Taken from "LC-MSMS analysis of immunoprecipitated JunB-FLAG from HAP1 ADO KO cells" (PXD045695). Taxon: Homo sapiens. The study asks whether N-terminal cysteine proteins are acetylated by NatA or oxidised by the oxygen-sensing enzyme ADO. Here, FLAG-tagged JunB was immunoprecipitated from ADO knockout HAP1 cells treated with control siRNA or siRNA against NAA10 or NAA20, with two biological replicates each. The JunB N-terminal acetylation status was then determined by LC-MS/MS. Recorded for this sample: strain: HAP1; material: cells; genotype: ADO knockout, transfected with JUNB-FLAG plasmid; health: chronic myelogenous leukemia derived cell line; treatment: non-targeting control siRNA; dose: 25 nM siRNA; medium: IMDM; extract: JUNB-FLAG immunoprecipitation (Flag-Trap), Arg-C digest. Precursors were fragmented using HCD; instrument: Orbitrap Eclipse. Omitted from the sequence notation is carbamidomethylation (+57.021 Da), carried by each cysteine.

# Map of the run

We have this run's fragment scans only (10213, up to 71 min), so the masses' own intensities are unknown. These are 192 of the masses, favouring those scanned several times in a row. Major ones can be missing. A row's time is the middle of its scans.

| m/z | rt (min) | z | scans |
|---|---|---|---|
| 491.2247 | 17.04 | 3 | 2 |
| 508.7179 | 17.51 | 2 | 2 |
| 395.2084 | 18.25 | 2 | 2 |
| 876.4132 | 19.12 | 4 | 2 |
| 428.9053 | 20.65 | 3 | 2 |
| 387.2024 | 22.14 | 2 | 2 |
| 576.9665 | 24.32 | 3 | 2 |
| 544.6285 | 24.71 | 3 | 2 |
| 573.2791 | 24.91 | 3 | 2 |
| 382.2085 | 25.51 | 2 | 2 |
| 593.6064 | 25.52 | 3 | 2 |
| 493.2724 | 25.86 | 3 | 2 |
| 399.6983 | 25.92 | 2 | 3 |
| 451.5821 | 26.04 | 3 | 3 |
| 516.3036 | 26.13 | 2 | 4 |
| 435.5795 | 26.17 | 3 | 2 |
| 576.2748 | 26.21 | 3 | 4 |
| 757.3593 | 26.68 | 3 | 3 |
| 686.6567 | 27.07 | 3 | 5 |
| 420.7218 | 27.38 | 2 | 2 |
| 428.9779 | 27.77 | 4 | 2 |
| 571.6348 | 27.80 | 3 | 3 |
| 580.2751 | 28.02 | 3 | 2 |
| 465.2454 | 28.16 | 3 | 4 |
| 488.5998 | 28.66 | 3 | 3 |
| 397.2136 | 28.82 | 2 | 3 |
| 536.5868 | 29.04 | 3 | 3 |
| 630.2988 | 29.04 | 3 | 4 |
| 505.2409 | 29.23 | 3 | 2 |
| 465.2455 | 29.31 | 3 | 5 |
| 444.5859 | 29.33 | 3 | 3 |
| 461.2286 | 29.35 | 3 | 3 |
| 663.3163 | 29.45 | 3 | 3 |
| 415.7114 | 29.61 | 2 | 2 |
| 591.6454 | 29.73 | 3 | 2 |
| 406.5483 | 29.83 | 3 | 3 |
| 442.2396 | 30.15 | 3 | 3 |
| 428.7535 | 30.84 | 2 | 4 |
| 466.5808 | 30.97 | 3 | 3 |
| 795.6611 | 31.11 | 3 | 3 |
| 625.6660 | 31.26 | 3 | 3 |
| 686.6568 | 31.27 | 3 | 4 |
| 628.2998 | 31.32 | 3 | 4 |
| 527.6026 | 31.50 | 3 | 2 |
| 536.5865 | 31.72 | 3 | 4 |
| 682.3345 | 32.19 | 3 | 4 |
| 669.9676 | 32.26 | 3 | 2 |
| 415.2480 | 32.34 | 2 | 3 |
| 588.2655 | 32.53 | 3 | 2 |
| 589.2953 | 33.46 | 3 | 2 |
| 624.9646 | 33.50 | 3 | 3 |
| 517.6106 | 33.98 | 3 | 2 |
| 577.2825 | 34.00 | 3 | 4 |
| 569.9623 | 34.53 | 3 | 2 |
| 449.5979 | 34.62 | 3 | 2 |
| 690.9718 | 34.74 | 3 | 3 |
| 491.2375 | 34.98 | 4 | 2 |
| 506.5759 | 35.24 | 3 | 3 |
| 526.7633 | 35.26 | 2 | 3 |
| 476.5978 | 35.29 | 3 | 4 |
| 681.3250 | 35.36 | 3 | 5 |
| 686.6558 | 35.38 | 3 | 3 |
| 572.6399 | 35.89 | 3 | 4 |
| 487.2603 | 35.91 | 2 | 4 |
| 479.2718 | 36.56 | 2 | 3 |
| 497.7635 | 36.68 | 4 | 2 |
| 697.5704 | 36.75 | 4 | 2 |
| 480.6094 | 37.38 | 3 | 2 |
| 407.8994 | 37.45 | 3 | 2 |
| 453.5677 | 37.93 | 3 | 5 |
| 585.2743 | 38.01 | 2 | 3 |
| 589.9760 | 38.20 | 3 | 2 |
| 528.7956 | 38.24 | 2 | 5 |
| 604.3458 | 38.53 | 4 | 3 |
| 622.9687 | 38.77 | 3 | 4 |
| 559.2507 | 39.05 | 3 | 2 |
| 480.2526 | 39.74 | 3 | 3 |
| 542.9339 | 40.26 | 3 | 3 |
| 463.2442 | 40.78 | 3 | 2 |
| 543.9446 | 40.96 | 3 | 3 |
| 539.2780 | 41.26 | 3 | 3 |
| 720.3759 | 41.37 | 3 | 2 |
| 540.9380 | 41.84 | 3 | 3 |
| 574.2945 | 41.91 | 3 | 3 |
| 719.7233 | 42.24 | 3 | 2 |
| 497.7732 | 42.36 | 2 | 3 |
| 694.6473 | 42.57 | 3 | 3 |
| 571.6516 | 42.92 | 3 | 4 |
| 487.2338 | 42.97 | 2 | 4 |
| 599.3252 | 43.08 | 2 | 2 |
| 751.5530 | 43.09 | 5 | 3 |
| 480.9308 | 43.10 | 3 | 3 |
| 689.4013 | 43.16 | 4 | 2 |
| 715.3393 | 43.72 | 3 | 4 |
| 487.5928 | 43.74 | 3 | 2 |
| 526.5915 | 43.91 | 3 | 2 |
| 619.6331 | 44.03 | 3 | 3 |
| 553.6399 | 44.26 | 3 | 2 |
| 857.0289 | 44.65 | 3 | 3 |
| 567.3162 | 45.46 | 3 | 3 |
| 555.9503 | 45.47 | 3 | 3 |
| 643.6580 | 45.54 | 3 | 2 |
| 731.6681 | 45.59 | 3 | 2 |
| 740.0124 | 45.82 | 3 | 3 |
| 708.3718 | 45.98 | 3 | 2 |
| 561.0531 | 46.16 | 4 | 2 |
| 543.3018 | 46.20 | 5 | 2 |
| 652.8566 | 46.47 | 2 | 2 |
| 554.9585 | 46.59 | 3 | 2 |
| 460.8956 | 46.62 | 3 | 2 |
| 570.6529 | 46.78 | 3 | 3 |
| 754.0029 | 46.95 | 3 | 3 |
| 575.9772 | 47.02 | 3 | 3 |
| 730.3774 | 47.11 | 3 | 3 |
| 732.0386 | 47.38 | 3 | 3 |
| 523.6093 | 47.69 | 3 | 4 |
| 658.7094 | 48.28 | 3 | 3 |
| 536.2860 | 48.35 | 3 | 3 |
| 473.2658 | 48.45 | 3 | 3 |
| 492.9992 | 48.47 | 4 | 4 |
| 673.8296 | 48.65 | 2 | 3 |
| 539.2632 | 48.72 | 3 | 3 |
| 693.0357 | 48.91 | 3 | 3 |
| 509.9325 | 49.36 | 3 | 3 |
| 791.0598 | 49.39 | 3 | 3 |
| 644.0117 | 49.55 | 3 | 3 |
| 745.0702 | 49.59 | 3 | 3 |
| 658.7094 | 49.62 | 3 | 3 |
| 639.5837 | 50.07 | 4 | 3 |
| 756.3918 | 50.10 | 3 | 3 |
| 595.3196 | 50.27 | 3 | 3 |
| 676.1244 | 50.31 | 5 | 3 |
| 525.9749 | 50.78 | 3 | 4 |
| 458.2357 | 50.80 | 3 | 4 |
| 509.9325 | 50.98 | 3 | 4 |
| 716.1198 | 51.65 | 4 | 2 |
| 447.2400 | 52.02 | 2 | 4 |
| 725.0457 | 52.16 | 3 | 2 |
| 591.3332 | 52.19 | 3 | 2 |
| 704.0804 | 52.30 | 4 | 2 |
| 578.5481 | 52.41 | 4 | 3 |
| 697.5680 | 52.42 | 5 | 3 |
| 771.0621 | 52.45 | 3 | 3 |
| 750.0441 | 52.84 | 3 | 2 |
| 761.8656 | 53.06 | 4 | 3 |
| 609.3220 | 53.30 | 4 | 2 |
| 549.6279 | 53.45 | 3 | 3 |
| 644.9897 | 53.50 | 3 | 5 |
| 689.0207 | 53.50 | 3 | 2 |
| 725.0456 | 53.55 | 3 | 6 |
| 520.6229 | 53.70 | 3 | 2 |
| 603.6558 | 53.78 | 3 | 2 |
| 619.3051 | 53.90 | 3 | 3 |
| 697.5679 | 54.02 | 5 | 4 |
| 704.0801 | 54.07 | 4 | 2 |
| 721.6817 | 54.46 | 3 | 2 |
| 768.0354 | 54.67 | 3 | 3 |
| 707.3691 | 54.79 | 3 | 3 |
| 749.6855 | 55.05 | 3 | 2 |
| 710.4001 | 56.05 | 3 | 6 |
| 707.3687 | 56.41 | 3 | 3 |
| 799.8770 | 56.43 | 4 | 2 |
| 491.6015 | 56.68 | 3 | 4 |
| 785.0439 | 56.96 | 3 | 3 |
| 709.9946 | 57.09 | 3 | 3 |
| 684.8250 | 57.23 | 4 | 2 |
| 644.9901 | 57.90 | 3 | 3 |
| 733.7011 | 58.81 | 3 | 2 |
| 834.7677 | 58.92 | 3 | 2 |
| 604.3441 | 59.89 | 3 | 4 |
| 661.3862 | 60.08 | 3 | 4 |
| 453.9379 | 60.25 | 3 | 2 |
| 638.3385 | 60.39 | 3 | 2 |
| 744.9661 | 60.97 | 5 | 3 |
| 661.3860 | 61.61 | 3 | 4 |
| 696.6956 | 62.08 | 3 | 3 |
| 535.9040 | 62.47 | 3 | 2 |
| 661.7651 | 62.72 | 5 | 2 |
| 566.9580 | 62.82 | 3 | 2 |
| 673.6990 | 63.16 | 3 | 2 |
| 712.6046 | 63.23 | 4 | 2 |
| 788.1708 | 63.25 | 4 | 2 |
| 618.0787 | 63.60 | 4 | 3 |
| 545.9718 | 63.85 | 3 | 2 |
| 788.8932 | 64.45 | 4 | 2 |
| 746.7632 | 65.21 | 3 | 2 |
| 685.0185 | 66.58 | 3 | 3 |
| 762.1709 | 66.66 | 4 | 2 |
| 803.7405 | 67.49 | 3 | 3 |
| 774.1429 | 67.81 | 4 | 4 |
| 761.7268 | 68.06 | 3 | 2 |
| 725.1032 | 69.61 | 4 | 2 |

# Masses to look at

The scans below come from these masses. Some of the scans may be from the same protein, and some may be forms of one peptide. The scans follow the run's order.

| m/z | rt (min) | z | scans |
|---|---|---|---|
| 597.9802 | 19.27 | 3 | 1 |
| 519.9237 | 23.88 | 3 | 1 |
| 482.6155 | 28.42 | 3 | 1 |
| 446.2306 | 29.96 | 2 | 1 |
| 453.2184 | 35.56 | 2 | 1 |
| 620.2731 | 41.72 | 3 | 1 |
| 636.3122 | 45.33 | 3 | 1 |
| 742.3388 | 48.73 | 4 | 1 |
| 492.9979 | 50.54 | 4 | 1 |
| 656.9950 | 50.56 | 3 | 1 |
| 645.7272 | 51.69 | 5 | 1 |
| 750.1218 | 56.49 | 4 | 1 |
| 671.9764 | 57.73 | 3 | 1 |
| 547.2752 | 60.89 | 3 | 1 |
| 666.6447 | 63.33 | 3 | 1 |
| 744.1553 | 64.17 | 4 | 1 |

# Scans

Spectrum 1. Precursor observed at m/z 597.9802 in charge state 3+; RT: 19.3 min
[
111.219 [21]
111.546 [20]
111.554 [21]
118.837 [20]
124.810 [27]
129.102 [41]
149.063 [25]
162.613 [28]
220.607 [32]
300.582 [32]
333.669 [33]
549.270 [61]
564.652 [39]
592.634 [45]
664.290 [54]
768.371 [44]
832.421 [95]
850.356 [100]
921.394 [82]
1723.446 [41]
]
Interpretation: KKMEKLLAGEDGTSER
How sure: 90%
From: LIM and calponin homology domains-containing protein 1 (LIMCH1, Q9UPQ0)
What each peak is:
* 549.270 = y5
* 664.290 = y6
* 850.356 = y8
* 921.394 = y9
* 768.371 = y14^2+
* 832.421 = y15^2+
* 129.102 = b2^2+

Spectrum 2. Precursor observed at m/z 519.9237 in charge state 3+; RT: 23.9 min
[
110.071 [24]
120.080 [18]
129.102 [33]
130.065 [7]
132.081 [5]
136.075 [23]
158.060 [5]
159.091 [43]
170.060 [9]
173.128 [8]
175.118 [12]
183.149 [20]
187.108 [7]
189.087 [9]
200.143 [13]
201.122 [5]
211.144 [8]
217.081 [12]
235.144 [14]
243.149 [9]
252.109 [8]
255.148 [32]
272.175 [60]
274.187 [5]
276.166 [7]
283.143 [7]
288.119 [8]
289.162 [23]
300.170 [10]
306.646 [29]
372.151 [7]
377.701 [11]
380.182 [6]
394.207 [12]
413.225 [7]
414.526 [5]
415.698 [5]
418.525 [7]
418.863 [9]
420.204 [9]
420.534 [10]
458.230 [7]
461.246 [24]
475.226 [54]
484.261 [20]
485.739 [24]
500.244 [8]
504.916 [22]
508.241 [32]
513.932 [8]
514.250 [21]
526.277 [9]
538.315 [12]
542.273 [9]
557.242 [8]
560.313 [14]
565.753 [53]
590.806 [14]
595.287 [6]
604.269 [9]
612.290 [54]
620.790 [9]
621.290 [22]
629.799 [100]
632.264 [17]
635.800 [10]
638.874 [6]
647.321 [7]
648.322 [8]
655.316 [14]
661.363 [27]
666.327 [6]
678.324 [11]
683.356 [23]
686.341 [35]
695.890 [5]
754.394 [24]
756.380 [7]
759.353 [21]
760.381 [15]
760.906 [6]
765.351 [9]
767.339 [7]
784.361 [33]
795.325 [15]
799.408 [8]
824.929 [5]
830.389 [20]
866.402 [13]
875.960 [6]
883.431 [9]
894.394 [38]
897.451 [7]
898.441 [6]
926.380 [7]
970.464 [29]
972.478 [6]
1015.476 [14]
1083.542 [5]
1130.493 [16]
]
Interpretation: WLKDGQAFHGENR
How sure: 99%
From: Fibroblast growth factor receptor 4 (FGFR4, P22455)
What each peak is:
* 175.118 = y1
* 289.162 = y2
* 475.226 = y4
* 612.290 = y5
* 306.646 = y5^2+
* 759.353 = y6
* 380.182 = y6^2+
* 830.389 = y7
* 415.698 = y7^2+
* 1015.476 = y9
* 508.241 = y9^2+
* 1130.493 = y10
* 565.753 = y10^2+
* 629.799 = y11^2+
* 420.204 = y11^3+
* 686.341 = y12^2+
* 300.170 = b2
* 799.408 = b7
* 1083.542 = b9
* 542.273 = b9^2+
* 557.242 = y10-NH3^2+
* 620.790 = y11-H2O^2+
* 621.290 = y11-NH3^2+
* 272.175 = a2
* 514.250 = precursor-NH3^3+
* 372.151 = internal DGQA
* 110.071 = imm. H
* 120.080 = imm. F
* 159.091 = imm. W
* 420.534 = y11^3+ 13C

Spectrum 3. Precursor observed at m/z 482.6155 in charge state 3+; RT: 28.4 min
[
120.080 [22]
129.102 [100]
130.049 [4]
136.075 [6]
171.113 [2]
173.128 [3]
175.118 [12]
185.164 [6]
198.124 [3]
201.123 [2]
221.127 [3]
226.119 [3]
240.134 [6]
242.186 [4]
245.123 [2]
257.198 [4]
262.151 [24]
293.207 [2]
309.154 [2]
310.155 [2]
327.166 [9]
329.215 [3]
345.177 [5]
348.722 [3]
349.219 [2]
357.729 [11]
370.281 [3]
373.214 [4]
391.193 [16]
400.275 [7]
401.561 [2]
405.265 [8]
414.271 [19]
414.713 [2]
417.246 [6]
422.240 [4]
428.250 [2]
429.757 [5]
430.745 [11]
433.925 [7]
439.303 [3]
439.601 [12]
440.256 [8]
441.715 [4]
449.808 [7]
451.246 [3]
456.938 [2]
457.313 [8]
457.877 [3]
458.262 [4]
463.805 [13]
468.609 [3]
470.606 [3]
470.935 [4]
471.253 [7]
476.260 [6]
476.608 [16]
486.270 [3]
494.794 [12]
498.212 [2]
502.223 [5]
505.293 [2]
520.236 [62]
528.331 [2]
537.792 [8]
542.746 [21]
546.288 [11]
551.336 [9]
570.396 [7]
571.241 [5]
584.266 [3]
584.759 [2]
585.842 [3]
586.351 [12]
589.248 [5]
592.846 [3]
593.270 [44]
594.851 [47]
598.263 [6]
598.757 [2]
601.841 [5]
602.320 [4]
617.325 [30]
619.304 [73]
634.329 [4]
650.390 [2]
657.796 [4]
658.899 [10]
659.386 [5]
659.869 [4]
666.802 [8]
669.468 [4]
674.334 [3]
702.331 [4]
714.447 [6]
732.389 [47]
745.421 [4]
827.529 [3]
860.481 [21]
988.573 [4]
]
Interpretation: (+42.01)-SKSLKKLVEESR
How sure: 99%
From: Ras suppressor protein 1 (RSU1, Q15404)
What each peak is:
* 175.118 = y1
* 262.151 = y2
* 391.193 = y3
* 520.236 = y4
* 619.304 = y5
* 310.155 = y5^2+
* 732.389 = y6
* 860.481 = y7
* 430.745 = y7^2+
* 988.573 = y8
* 494.794 = y8^2+
* 551.336 = y9^2+
* 594.851 = y10^2+
* 658.899 = y11^2+
* 439.601 = y11^3+
* 130.049 = b1
* 345.177 = b3
* 458.262 = b4
* 586.351 = b5
* 714.447 = b6
* 357.729 = b6^2+
* 827.529 = b7
* 414.271 = b7^2+
* 463.805 = b8^2+
* 528.331 = b9^2+
* 592.846 = b10^2+
* 245.123 = y2-NH3
* 502.223 = y4-H2O
* 585.842 = y10-H2O^2+
* 650.390 = y11-NH3^2+
* 240.134 = b2-H2O
* 327.166 = b3-H2O
* 440.256 = b4-H2O
* 348.722 = b6-H2O^2+
* 349.219 = b6-NH3^2+
* 405.265 = b7-H2O^2+
* 476.608 = precursor-H2O^3+
* 173.128 = internal SL-CO
* 201.123 = internal SL
* 242.186 = internal LK
* 257.198 = internal KK
* 329.215 = internal KSL
* 370.281 = internal LKK
* 457.313 = internal KSLK

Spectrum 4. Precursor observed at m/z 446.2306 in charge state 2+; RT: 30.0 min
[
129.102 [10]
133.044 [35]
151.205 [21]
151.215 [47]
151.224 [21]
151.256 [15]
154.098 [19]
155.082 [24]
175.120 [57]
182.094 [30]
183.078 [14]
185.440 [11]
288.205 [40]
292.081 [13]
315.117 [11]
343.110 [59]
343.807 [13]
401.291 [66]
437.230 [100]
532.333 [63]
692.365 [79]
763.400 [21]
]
Interpretation: QACMLIR
How sure: 99%
From: Armadillo repeat-containing protein 6 (ARMC6, Q6NXE6)
What each peak is:
* 175.120 = y1
* 288.205 = y2
* 401.291 = y3
* 532.333 = y4
* 692.365 = y5
* 763.400 = y6
* 182.094 = b2-H2O
* 183.078 = b2-NH3
* 343.110 = b3-NH3
* 437.230 = precursor-H2O^2+
* 292.081 = internal CM
* 133.044 = imm. C(cam)

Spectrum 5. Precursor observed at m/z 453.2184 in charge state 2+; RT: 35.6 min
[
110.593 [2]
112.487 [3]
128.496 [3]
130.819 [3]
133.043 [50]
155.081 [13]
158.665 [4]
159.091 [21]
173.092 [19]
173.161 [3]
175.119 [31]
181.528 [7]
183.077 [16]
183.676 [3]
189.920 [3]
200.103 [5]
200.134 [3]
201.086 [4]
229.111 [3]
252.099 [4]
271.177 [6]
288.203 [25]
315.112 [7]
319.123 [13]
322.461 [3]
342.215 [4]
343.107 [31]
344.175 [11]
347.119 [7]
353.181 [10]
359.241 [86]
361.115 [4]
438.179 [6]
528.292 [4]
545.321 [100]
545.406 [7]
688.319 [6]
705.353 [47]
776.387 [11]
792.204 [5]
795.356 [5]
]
Interpretation: EACWALR
How sure: 99%
From: Armadillo repeat-containing protein 6 (ARMC6, Q6NXE6)
What each peak is:
* 175.119 = y1
* 288.203 = y2
* 359.241 = y3
* 545.321 = y4
* 705.353 = y5
* 353.181 = y5^2+
* 776.387 = y6
* 201.086 = b2
* 361.115 = b3
* 271.177 = y2-NH3
* 342.215 = y3-NH3
* 528.292 = y4-NH3
* 688.319 = y5-NH3
* 183.077 = b2-H2O
* 343.107 = b3-H2O
* 173.092 = a2
* 319.123 = internal CW-CO
* 347.119 = internal CW
* 133.043 = imm. C(cam)
* 159.091 = imm. W

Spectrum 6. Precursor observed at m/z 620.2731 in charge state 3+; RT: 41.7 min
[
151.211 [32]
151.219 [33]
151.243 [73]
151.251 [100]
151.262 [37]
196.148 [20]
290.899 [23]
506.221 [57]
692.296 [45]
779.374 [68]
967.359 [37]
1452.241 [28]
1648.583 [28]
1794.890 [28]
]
Interpretation: SIRDSGYIDCWDSER
How sure: 90%
From: LIM and calponin homology domains-containing protein 1 (LIMCH1, Q9UPQ0)
What each peak is:
* 506.221 = y4
* 692.296 = y5
* 967.359 = y7
* 779.374 = b7

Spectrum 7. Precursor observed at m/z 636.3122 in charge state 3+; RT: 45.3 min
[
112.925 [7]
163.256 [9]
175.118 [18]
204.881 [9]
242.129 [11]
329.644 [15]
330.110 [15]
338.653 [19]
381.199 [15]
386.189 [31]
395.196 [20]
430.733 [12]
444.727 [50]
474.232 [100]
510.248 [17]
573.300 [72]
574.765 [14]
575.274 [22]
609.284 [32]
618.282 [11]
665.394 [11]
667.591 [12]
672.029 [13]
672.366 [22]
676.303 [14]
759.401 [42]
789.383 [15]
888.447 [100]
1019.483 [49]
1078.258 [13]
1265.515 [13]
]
Interpretation: HQHWSLVMESVVPSDR
How sure: 99%
From: Fibroblast growth factor receptor 4 (FGFR4, P22455)
What each peak is:
* 175.118 = y1
* 474.232 = y4
* 573.300 = y5
* 672.366 = y6
* 759.401 = y7
* 676.303 = b5
* 338.653 = b5^2+
* 789.383 = b6
* 395.196 = b6^2+
* 888.447 = b7
* 444.727 = b7^2+
* 1019.483 = b8
* 510.248 = b8^2+
* 574.765 = b9^2+
* 618.282 = b10^2+
* 329.644 = b5-H2O^2+
* 386.189 = b6-H2O^2+
* 609.284 = b10-H2O^2+

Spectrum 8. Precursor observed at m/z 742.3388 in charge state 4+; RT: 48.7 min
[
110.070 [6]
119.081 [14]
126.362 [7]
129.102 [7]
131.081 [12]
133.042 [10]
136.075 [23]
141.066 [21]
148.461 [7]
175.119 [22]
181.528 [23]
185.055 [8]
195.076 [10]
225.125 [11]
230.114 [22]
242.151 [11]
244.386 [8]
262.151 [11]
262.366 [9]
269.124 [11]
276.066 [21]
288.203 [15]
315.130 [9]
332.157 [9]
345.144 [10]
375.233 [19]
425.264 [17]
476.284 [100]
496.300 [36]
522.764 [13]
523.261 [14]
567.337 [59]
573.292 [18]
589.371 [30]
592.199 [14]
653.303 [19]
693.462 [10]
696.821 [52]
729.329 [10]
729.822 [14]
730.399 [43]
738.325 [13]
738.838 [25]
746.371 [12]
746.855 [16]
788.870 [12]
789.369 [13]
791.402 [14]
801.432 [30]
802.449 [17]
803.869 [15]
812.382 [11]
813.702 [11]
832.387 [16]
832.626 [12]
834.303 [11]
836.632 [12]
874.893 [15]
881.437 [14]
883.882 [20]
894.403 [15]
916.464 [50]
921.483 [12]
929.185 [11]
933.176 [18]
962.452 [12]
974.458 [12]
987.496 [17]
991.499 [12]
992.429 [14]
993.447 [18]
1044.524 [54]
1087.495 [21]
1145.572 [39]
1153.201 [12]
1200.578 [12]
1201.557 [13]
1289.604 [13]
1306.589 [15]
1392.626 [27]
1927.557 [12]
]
Interpretation: GTQNQLRCELCDVSCTGADAYAAHIR
How sure: 99%
From: Zinc finger RNA-binding protein (ZFR, Q96KR1)
What each peak is:
* 175.119 = y1
* 288.203 = y2
* 425.264 = y3
* 496.300 = y4
* 567.337 = y5
* 730.399 = y6
* 801.432 = y7
* 916.464 = y8
* 987.496 = y9
* 1044.524 = y10
* 522.764 = y10^2+
* 1145.572 = y11
* 573.292 = y11^2+
* 653.303 = y12^2+
* 1392.626 = y13
* 696.821 = y13^2+
* 803.869 = y15^2+
* 883.882 = y16^2+
* 1087.495 = b9
* 1200.578 = b10
* 738.325 = b12^2+
* 141.066 = b2-H2O
* 269.124 = b3-H2O
* 131.081 = a2
* 230.114 = internal TQ
* 242.151 = internal QL
* 276.066 = internal CD
* 315.130 = internal GADA
* 110.070 = imm. H
* 133.042 = imm. C(cam)
* 136.075 = imm. Y
* 523.261 = y10^2+ 13C

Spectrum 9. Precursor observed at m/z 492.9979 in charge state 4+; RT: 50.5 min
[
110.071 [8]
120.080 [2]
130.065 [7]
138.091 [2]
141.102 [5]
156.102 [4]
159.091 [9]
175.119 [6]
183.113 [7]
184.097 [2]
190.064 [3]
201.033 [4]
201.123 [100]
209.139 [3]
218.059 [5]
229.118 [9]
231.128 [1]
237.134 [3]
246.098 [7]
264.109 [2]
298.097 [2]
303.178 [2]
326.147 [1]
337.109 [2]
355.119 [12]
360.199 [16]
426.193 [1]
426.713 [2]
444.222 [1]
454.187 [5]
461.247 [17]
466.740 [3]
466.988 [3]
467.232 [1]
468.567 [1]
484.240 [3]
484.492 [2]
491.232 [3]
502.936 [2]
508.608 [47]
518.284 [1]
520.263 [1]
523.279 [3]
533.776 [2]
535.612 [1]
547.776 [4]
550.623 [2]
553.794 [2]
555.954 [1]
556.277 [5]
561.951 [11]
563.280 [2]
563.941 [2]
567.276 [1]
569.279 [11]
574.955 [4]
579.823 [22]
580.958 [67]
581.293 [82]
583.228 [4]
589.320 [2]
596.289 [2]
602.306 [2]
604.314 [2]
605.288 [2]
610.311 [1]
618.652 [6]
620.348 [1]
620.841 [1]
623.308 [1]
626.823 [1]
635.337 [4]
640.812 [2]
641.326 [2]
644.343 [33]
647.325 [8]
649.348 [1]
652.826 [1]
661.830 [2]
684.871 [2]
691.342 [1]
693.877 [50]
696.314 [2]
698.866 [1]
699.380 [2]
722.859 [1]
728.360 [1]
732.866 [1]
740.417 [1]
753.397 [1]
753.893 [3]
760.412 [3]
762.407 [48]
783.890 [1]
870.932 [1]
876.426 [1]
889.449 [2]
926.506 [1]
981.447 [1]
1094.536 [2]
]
Interpretation: DLGCHVELRELWTGQR
How sure: 99%
From: Armadillo repeat-containing protein 6 (ARMC6, Q6NXE6)
What each peak is:
* 175.119 = y1
* 303.178 = y2
* 360.199 = y3
* 461.247 = y4
* 231.128 = y4^2+
* 647.325 = y5
* 760.412 = y6
* 889.449 = y7
* 523.279 = y8^2+
* 579.823 = y9^2+
* 644.343 = y10^2+
* 693.877 = y11^2+
* 762.407 = y12^2+
* 508.608 = y12^3+
* 561.951 = y13^3+
* 870.932 = y14^2+
* 580.958 = y14^3+
* 618.652 = y15^3+
* 229.118 = b2
* 583.228 = b5
* 605.288 = b10^2+
* 661.830 = b11^2+
* 556.277 = b14^3+
* 444.222 = y4-NH3
* 635.337 = y10-H2O^2+
* 684.871 = y11-H2O^2+
* 753.397 = y12-H2O^2+
* 753.893 = y12-NH3^2+
* 652.826 = b11-H2O^2+
* 201.123 = a2
* 190.064 = internal GC-CO
* 209.139 = internal HV-CO
* 218.059 = internal GC
* 237.134 = internal HV
* 298.097 = internal CH
* 355.119 = internal GCH
* 454.187 = internal GCHV
* 110.071 = imm. H
* 159.091 = imm. W
* 581.293 = y14^3+ 13C

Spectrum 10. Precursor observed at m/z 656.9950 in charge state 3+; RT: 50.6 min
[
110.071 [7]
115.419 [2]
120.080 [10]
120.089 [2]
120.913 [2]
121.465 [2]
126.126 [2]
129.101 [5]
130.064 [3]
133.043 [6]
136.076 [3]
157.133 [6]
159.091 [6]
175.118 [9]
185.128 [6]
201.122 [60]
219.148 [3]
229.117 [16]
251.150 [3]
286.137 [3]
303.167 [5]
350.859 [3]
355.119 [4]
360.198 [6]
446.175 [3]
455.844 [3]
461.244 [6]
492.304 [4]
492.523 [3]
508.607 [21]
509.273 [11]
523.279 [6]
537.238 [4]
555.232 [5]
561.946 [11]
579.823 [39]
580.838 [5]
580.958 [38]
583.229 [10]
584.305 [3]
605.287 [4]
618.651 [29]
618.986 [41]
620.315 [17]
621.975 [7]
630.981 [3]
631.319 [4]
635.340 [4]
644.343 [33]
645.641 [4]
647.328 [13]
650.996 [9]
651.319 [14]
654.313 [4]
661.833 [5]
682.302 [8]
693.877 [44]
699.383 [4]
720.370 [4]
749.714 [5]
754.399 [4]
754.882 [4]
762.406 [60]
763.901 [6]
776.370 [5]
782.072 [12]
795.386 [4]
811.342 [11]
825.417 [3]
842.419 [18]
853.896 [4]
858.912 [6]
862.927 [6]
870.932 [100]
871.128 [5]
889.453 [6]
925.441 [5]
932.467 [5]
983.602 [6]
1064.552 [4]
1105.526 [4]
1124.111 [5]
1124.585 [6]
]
Same neutral mass as scan 9, in a different charge state and at about the same time. Shared peaks include that scan's y9^2+, y10^2+, y11^2+, y12^2+, y13^3+, y14^2+, y14^3+ and y15^3+.
Interpretation: DLGCHVELRELWTGQR
How sure: 99%
From: Armadillo repeat-containing protein 6 (ARMC6, Q6NXE6)
What each peak is:
* 175.118 = y1
* 360.198 = y3
* 461.244 = y4
* 647.328 = y5
* 889.453 = y7
* 523.279 = y8^2+
* 579.823 = y9^2+
* 644.343 = y10^2+
* 693.877 = y11^2+
* 762.406 = y12^2+
* 842.419 = y13^2+
* 561.946 = y13^3+
* 870.932 = y14^2+
* 580.958 = y14^3+
* 618.651 = y15^3+
* 229.117 = b2
* 286.137 = b3
* 446.175 = b4
* 583.229 = b5
* 682.302 = b6
* 811.342 = b7
* 605.287 = b10^2+
* 661.833 = b11^2+
* 754.882 = b12^2+
* 635.340 = y10-H2O^2+
* 201.122 = a2
* 555.232 = a5
* 650.996 = precursor-H2O^3+
* 651.319 = precursor-NH3^3+
* 355.119 = internal GCH
* 110.071 = imm. H
* 133.043 = imm. C(cam)
* 159.091 = imm. W
* 618.986 = y15^3+ 13C

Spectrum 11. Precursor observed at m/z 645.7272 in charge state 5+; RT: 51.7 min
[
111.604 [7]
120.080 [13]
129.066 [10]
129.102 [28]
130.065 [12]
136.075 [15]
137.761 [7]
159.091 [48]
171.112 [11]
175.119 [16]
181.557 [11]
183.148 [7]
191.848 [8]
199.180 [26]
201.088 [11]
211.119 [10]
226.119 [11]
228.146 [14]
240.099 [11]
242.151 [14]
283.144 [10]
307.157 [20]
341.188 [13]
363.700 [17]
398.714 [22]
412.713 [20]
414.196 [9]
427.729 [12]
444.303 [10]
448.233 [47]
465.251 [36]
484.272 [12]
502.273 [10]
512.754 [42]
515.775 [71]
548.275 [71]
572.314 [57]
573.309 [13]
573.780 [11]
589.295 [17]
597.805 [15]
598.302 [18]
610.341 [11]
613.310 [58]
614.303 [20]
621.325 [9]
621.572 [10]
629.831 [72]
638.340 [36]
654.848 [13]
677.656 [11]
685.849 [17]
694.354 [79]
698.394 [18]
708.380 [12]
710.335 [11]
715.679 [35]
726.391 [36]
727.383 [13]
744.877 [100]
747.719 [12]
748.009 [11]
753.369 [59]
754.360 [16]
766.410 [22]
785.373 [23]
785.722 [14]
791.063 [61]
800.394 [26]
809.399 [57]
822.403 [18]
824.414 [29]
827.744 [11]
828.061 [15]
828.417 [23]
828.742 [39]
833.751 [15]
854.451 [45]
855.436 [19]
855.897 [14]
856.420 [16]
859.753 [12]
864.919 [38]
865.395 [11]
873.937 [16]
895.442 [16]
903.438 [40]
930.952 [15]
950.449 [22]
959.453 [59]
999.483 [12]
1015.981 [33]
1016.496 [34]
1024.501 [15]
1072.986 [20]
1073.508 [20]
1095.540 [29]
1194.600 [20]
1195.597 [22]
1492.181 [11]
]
Interpretation: ARQEQLQLINNQLREEDDKWQDDLAR
How sure: 90%
From: LIM and calponin homology domains-containing protein 1 (LIMCH1, Q9UPQ0)
What each peak is:
* 175.119 = y1
* 589.295 = y5
* 903.438 = y7
* 573.780 = y9^2+
* 1015.981 = y16^2+
* 677.656 = y16^3+
* 715.679 = y17^3+
* 753.369 = y18^3+
* 791.063 = y19^3+
* 833.751 = y20^3+
* 228.146 = b2
* 613.310 = b5
* 307.157 = b5^2+
* 726.391 = b6
* 363.700 = b6^2+
* 854.451 = b7
* 427.729 = b7^2+
* 484.272 = b8^2+
* 654.848 = b11^2+
* 950.449 = y15-NH3^2+
* 211.119 = b2-NH3
* 708.380 = b6-H2O
* 698.394 = a6
* 159.091 = imm. W

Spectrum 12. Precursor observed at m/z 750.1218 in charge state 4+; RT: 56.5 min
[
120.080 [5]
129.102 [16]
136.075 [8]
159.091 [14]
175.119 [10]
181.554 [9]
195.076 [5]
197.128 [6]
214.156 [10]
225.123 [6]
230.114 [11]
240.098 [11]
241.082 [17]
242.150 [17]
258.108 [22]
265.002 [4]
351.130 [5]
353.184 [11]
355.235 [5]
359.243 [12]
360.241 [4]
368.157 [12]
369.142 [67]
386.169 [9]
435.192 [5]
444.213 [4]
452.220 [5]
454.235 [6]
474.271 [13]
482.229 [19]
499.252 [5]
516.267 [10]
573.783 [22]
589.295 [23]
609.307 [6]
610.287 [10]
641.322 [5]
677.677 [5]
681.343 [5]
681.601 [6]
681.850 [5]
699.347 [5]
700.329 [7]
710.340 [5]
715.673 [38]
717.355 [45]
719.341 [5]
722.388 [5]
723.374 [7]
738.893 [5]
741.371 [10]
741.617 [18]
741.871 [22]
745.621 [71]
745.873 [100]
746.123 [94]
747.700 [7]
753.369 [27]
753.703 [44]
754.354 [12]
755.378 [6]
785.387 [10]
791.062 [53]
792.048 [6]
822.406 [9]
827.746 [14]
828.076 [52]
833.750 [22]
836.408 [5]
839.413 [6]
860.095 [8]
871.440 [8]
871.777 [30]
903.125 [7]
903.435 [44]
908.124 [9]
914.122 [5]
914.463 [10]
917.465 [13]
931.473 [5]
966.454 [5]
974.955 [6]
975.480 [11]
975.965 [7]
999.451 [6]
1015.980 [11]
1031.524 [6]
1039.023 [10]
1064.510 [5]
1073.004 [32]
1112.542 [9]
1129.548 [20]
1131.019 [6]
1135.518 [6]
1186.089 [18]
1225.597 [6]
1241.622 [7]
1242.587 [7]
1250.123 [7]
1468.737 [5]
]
Compared with scan 11, the neutral mass is about 227.14 Da lighter. Shared peaks include scan 11's y5, y7, y9^2+, y16^2+, y17^3+, y18^3+, y19^3+ and y20^3+. Moved by the same mass: that scan's b5 to 386.169 (b3 here), b6 to 499.252 (b4 here).
Interpretation: QEQLQLINNQLREEDDKWQDDLAR
How sure: 99%
From: LIM and calponin homology domains-containing protein 1 (LIMCH1, Q9UPQ0)
What each peak is:
* 175.119 = y1
* 359.243 = y3
* 474.271 = y4
* 589.295 = y5
* 717.355 = y6
* 903.435 = y7
* 452.220 = y7^2+
* 1031.524 = y8
* 516.267 = y8^2+
* 573.783 = y9^2+
* 1015.980 = y16^2+
* 1073.004 = y17^2+
* 715.673 = y17^3+
* 1129.548 = y18^2+
* 753.369 = y18^3+
* 1186.089 = y19^2+
* 791.062 = y19^3+
* 1250.123 = y20^2+
* 833.750 = y20^3+
* 871.440 = y21^3+
* 914.122 = y22^3+
* 258.108 = b2
* 386.169 = b3
* 499.252 = b4
* 699.347 = y6-H2O
* 700.329 = y6-NH3
* 240.098 = b2-H2O
* 241.082 = b2-NH3
* 368.157 = b3-H2O
* 369.142 = b3-NH3
* 482.229 = b4-NH3
* 609.307 = b5-H2O
* 610.287 = b5-NH3
* 722.388 = b6-H2O
* 723.374 = b6-NH3
* 917.465 = b15-H2O^2+
* 1039.023 = b17-H2O^2+
* 230.114 = a2
* 745.621 = precursor-H2O^4+
* 745.873 = precursor-NH3^4+
* 214.156 = internal QL-CO
* 242.150 = internal QL
* 355.235 = internal LQL
* 159.091 = imm. W
* 746.123 = precursor-NH3^4+ 13C
* 753.703 = y18^3+ 13C
* 914.463 = y22^3+ 13C

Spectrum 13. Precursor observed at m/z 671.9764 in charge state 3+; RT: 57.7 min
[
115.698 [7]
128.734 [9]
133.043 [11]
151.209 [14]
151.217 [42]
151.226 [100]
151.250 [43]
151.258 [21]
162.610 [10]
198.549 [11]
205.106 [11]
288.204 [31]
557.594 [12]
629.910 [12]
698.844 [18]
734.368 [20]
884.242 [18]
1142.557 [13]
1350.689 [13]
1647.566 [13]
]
Interpretation: EACWALRVM(+15.99)TFDDDIR
How sure: 60%
From: Armadillo repeat-containing protein 6 (ARMC6, Q6NXE6), if the peptide is right
What each peak is:
* 288.204 = y2
* 698.844 = y11^2+
* 734.368 = y12^2+
* 133.043 = imm. C(cam)

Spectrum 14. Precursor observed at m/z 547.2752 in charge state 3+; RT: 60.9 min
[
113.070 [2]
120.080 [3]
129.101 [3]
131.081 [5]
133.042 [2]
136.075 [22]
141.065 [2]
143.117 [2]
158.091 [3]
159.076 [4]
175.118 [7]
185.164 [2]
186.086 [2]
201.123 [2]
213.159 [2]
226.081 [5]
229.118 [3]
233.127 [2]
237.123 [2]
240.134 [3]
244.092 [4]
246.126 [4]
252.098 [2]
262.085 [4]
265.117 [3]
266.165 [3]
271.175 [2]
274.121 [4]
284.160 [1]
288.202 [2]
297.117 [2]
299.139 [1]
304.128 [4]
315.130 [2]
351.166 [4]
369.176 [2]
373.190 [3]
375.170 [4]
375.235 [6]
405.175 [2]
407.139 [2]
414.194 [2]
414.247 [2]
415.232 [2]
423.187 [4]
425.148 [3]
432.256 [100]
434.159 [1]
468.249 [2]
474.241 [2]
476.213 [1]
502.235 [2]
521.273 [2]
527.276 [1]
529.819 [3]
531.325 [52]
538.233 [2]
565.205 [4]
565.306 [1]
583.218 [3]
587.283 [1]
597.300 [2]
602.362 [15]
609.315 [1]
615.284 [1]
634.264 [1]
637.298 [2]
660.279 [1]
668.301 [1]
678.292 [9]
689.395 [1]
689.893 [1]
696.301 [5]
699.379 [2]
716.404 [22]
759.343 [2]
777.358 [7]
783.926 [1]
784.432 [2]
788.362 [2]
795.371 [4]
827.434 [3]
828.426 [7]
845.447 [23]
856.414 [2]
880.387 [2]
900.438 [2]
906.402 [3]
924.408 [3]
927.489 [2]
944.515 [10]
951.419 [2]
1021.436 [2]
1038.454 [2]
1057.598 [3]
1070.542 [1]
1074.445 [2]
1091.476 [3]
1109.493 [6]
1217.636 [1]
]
Interpretation: GTYTCLVENAVGSIR
How sure: 99%
From: Fibroblast growth factor receptor 4 (FGFR4, P22455)
What each peak is:
* 175.118 = y1
* 288.202 = y2
* 375.235 = y3
* 432.256 = y4
* 531.325 = y5
* 266.165 = y5^2+
* 602.362 = y6
* 716.404 = y7
* 845.447 = y8
* 944.515 = y9
* 1057.598 = y10
* 1217.636 = y11
* 609.315 = y11^2+
* 159.076 = b2
* 423.187 = b4
* 583.218 = b5
* 696.301 = b6
* 795.371 = b7
* 924.408 = b8
* 1038.454 = b9
* 1109.493 = b10
* 158.091 = y1-NH3
* 271.175 = y2-NH3
* 414.247 = y4-H2O
* 415.232 = y4-NH3
* 699.379 = y7-NH3
* 827.434 = y8-H2O
* 828.426 = y8-NH3
* 927.489 = y9-NH3
* 141.065 = b2-H2O
* 304.128 = b3-H2O
* 405.175 = b4-H2O
* 565.205 = b5-H2O
* 678.292 = b6-H2O
* 777.358 = b7-H2O
* 906.402 = b8-H2O
* 1021.436 = b9-NH3
* 1091.476 = b10-H2O
* 131.081 = a2
* 668.301 = a6
* 185.164 = internal LV-CO
* 186.086 = internal NA
* 201.123 = internal SI
* 213.159 = internal LV
* 226.081 = internal EN-H2O
* 229.118 = internal VE
* 237.123 = internal TY-CO
* 244.092 = internal EN
* 246.126 = internal CL-CO
* 262.085 = internal TC
* 265.117 = internal TY
* 274.121 = internal CL
* 297.117 = internal ENA-H2O
* 315.130 = internal ENA
* 373.190 = internal CLV
* 375.170 = internal TCL
* 407.139 = internal YTC-H2O
* 425.148 = internal YTC
* 502.235 = internal CLVE
* 538.233 = internal YTCL
* 133.042 = imm. C(cam)
* 136.075 = imm. Y

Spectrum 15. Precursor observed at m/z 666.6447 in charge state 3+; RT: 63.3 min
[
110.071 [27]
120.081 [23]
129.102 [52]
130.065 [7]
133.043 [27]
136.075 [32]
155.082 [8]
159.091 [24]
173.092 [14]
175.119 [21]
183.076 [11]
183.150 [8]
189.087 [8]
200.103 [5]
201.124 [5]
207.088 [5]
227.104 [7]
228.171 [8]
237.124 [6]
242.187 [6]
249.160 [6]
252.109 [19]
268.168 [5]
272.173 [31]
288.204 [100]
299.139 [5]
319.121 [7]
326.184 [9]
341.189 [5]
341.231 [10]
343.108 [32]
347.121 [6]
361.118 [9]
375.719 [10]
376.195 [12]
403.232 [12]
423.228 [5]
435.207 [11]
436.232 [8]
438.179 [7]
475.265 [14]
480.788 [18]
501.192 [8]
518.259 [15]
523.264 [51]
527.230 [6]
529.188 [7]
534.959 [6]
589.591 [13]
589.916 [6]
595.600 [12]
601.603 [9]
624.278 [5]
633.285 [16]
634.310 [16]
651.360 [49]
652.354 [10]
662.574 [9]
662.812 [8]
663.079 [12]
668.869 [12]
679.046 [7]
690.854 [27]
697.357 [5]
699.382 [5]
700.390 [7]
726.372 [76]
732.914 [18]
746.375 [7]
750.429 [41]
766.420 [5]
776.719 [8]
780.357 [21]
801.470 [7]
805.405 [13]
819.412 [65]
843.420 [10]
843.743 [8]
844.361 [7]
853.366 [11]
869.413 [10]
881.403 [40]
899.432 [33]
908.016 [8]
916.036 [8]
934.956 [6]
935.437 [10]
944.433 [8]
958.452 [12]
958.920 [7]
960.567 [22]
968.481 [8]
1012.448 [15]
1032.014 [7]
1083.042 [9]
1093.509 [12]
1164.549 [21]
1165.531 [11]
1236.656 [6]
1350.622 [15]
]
Relative to scan 5, the neutral mass is about 1092.49 Da heavier. The peaks in common include that scan's b3, y1 and y2. Shifted by that mass, divided by the ion's charge: scan 5's y5^2+ to 899.432 (y14^2+ here).
Interpretation: EACWALRVMTFDDDIR
How sure: 99%
From: Armadillo repeat-containing protein 6 (ARMC6, Q6NXE6)
What each peak is:
* 175.119 = y1
* 288.204 = y2
* 403.232 = y3
* 518.259 = y4
* 633.285 = y5
* 780.357 = y6
* 881.403 = y7
* 1012.448 = y8
* 634.310 = y10^2+
* 690.854 = y11^2+
* 726.372 = y12^2+
* 819.412 = y13^2+
* 899.432 = y14^2+
* 934.956 = y15^2+
* 361.118 = b3
* 1093.509 = y9-H2O
* 183.076 = b2-H2O
* 343.108 = b3-H2O
* 529.188 = b4-H2O
* 869.413 = b7-H2O
* 435.207 = b7-H2O^2+
* 968.481 = b8-H2O
* 173.092 = a2
* 341.231 = internal ALR
* 347.121 = internal CW
* 120.081 = imm. F
* 133.043 = imm. C(cam)
* 159.091 = imm. W

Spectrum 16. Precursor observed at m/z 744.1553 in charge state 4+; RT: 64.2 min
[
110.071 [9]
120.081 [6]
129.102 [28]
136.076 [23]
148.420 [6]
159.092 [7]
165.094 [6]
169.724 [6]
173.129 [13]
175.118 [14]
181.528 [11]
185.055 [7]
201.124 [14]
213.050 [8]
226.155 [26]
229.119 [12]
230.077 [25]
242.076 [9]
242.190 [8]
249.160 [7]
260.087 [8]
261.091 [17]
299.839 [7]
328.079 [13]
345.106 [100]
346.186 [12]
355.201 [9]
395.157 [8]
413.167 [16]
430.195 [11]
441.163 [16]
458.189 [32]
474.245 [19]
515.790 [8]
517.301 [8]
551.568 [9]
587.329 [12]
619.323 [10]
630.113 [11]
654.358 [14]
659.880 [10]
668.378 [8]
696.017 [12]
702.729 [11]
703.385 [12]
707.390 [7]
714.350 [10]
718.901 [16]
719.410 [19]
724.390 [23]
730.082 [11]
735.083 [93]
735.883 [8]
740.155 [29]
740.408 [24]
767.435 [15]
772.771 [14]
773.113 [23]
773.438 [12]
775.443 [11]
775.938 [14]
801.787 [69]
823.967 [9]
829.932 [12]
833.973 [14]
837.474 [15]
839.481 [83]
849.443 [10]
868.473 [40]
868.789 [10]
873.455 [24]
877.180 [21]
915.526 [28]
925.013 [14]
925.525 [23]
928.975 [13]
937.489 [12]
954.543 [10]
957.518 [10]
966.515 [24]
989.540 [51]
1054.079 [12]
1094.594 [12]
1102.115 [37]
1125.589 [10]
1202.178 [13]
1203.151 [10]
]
Interpretation: DNDLISLPKEIGELTQLKELHIQGNR
How sure: 99%
From: Ras suppressor protein 1 (RSU1, Q15404)
What each peak is:
* 175.118 = y1
* 346.186 = y3
* 474.245 = y4
* 587.329 = y5
* 724.390 = y6
* 837.474 = y7
* 966.515 = y8
* 1094.594 = y9
* 668.378 = y11^2+
* 718.901 = y12^2+
* 775.443 = y13^2+
* 517.301 = y13^3+
* 868.473 = y15^2+
* 925.013 = y16^2+
* 989.540 = y17^2+
* 702.729 = y18^3+
* 1102.115 = y19^2+
* 735.083 = y19^3+
* 772.771 = y20^3+
* 1202.178 = y21^2+
* 801.787 = y21^3+
* 839.481 = y22^3+
* 877.180 = y23^3+
* 915.526 = y24^3+
* 230.077 = b2
* 345.106 = b3
* 458.189 = b4
* 1125.589 = b10
* 213.050 = b2-NH3
* 328.079 = b3-NH3
* 441.163 = b4-NH3
* 430.195 = a4
* 173.129 = internal IS-CO
* 201.124 = internal IS
* 226.155 = internal PK
* 229.119 = internal DL
* 242.190 = internal LK
* 355.201 = internal PKE
* 110.071 = imm. H
* 775.938 = y13^2+ 13C

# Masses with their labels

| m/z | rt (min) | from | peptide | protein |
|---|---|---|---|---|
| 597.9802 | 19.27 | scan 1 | KKMEKLLAGEDGTSER | LIMCH1 |
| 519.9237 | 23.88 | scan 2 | WLKDGQAFHGENR | FGFR4 |
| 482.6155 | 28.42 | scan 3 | (+42.01)-SKSLKKLVEESR | RSU1 |
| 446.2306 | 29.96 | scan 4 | QACMLIR | ARMC6 |
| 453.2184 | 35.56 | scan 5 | EACWALR | ARMC6 |
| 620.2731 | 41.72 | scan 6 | SIRDSGYIDCWDSER | LIMCH1 |
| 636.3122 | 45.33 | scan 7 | HQHWSLVMESVVPSDR | FGFR4 |
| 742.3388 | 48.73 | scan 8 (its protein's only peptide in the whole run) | GTQNQLRCELCDVSCTGADAYAAHIR | ZFR (rests on one peptide) |
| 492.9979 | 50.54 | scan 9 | DLGCHVELRELWTGQR | ARMC6 |
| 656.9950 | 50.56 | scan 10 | DLGCHVELRELWTGQR | ARMC6 |
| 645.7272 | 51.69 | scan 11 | ARQEQLQLINNQLREEDDKWQDDLAR | LIMCH1 |
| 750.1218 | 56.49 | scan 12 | QEQLQLINNQLREEDDKWQDDLAR | LIMCH1 |
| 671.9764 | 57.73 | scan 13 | EACWALRVM(+15.99)TFDDDIR (uncertain) | ARMC6, if the peptide is right |
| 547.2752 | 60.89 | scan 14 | GTYTCLVENAVGSIR | FGFR4 |
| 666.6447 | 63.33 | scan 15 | EACWALRVMTFDDDIR | ARMC6 |
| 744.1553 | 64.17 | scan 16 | DNDLISLPKEIGELTQLKELHIQGNR | RSU1 |

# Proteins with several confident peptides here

- Scans 1, 6, 11 and 12: 4 peptides of LIM and calponin homology domains-containing protein 1 (LIMCH1, Q9UPQ0). These scans cover residues 173-187, 345-370 and 390-405 of its 1083 residues.
- Scans 2, 7 and 14: 3 peptides of Fibroblast growth factor receptor 4 (FGFR4, P22455). These scans cover residues 184-196 and 204-234 of its 802 residues.
- Scans 3 and 16: 2 peptides of Ras suppressor protein 1 (RSU1, Q15404). These scans cover residues 2-13 and 166-191 of its 277 residues.
- Scans 4, 5, 9, 10 and 15: 4 peptides of Armadillo repeat-containing protein 6 (ARMC6, Q6NXE6). These scans cover residues 241-256, 433-439 and 481-496 of its 501 residues. Scan 13 may belong here too.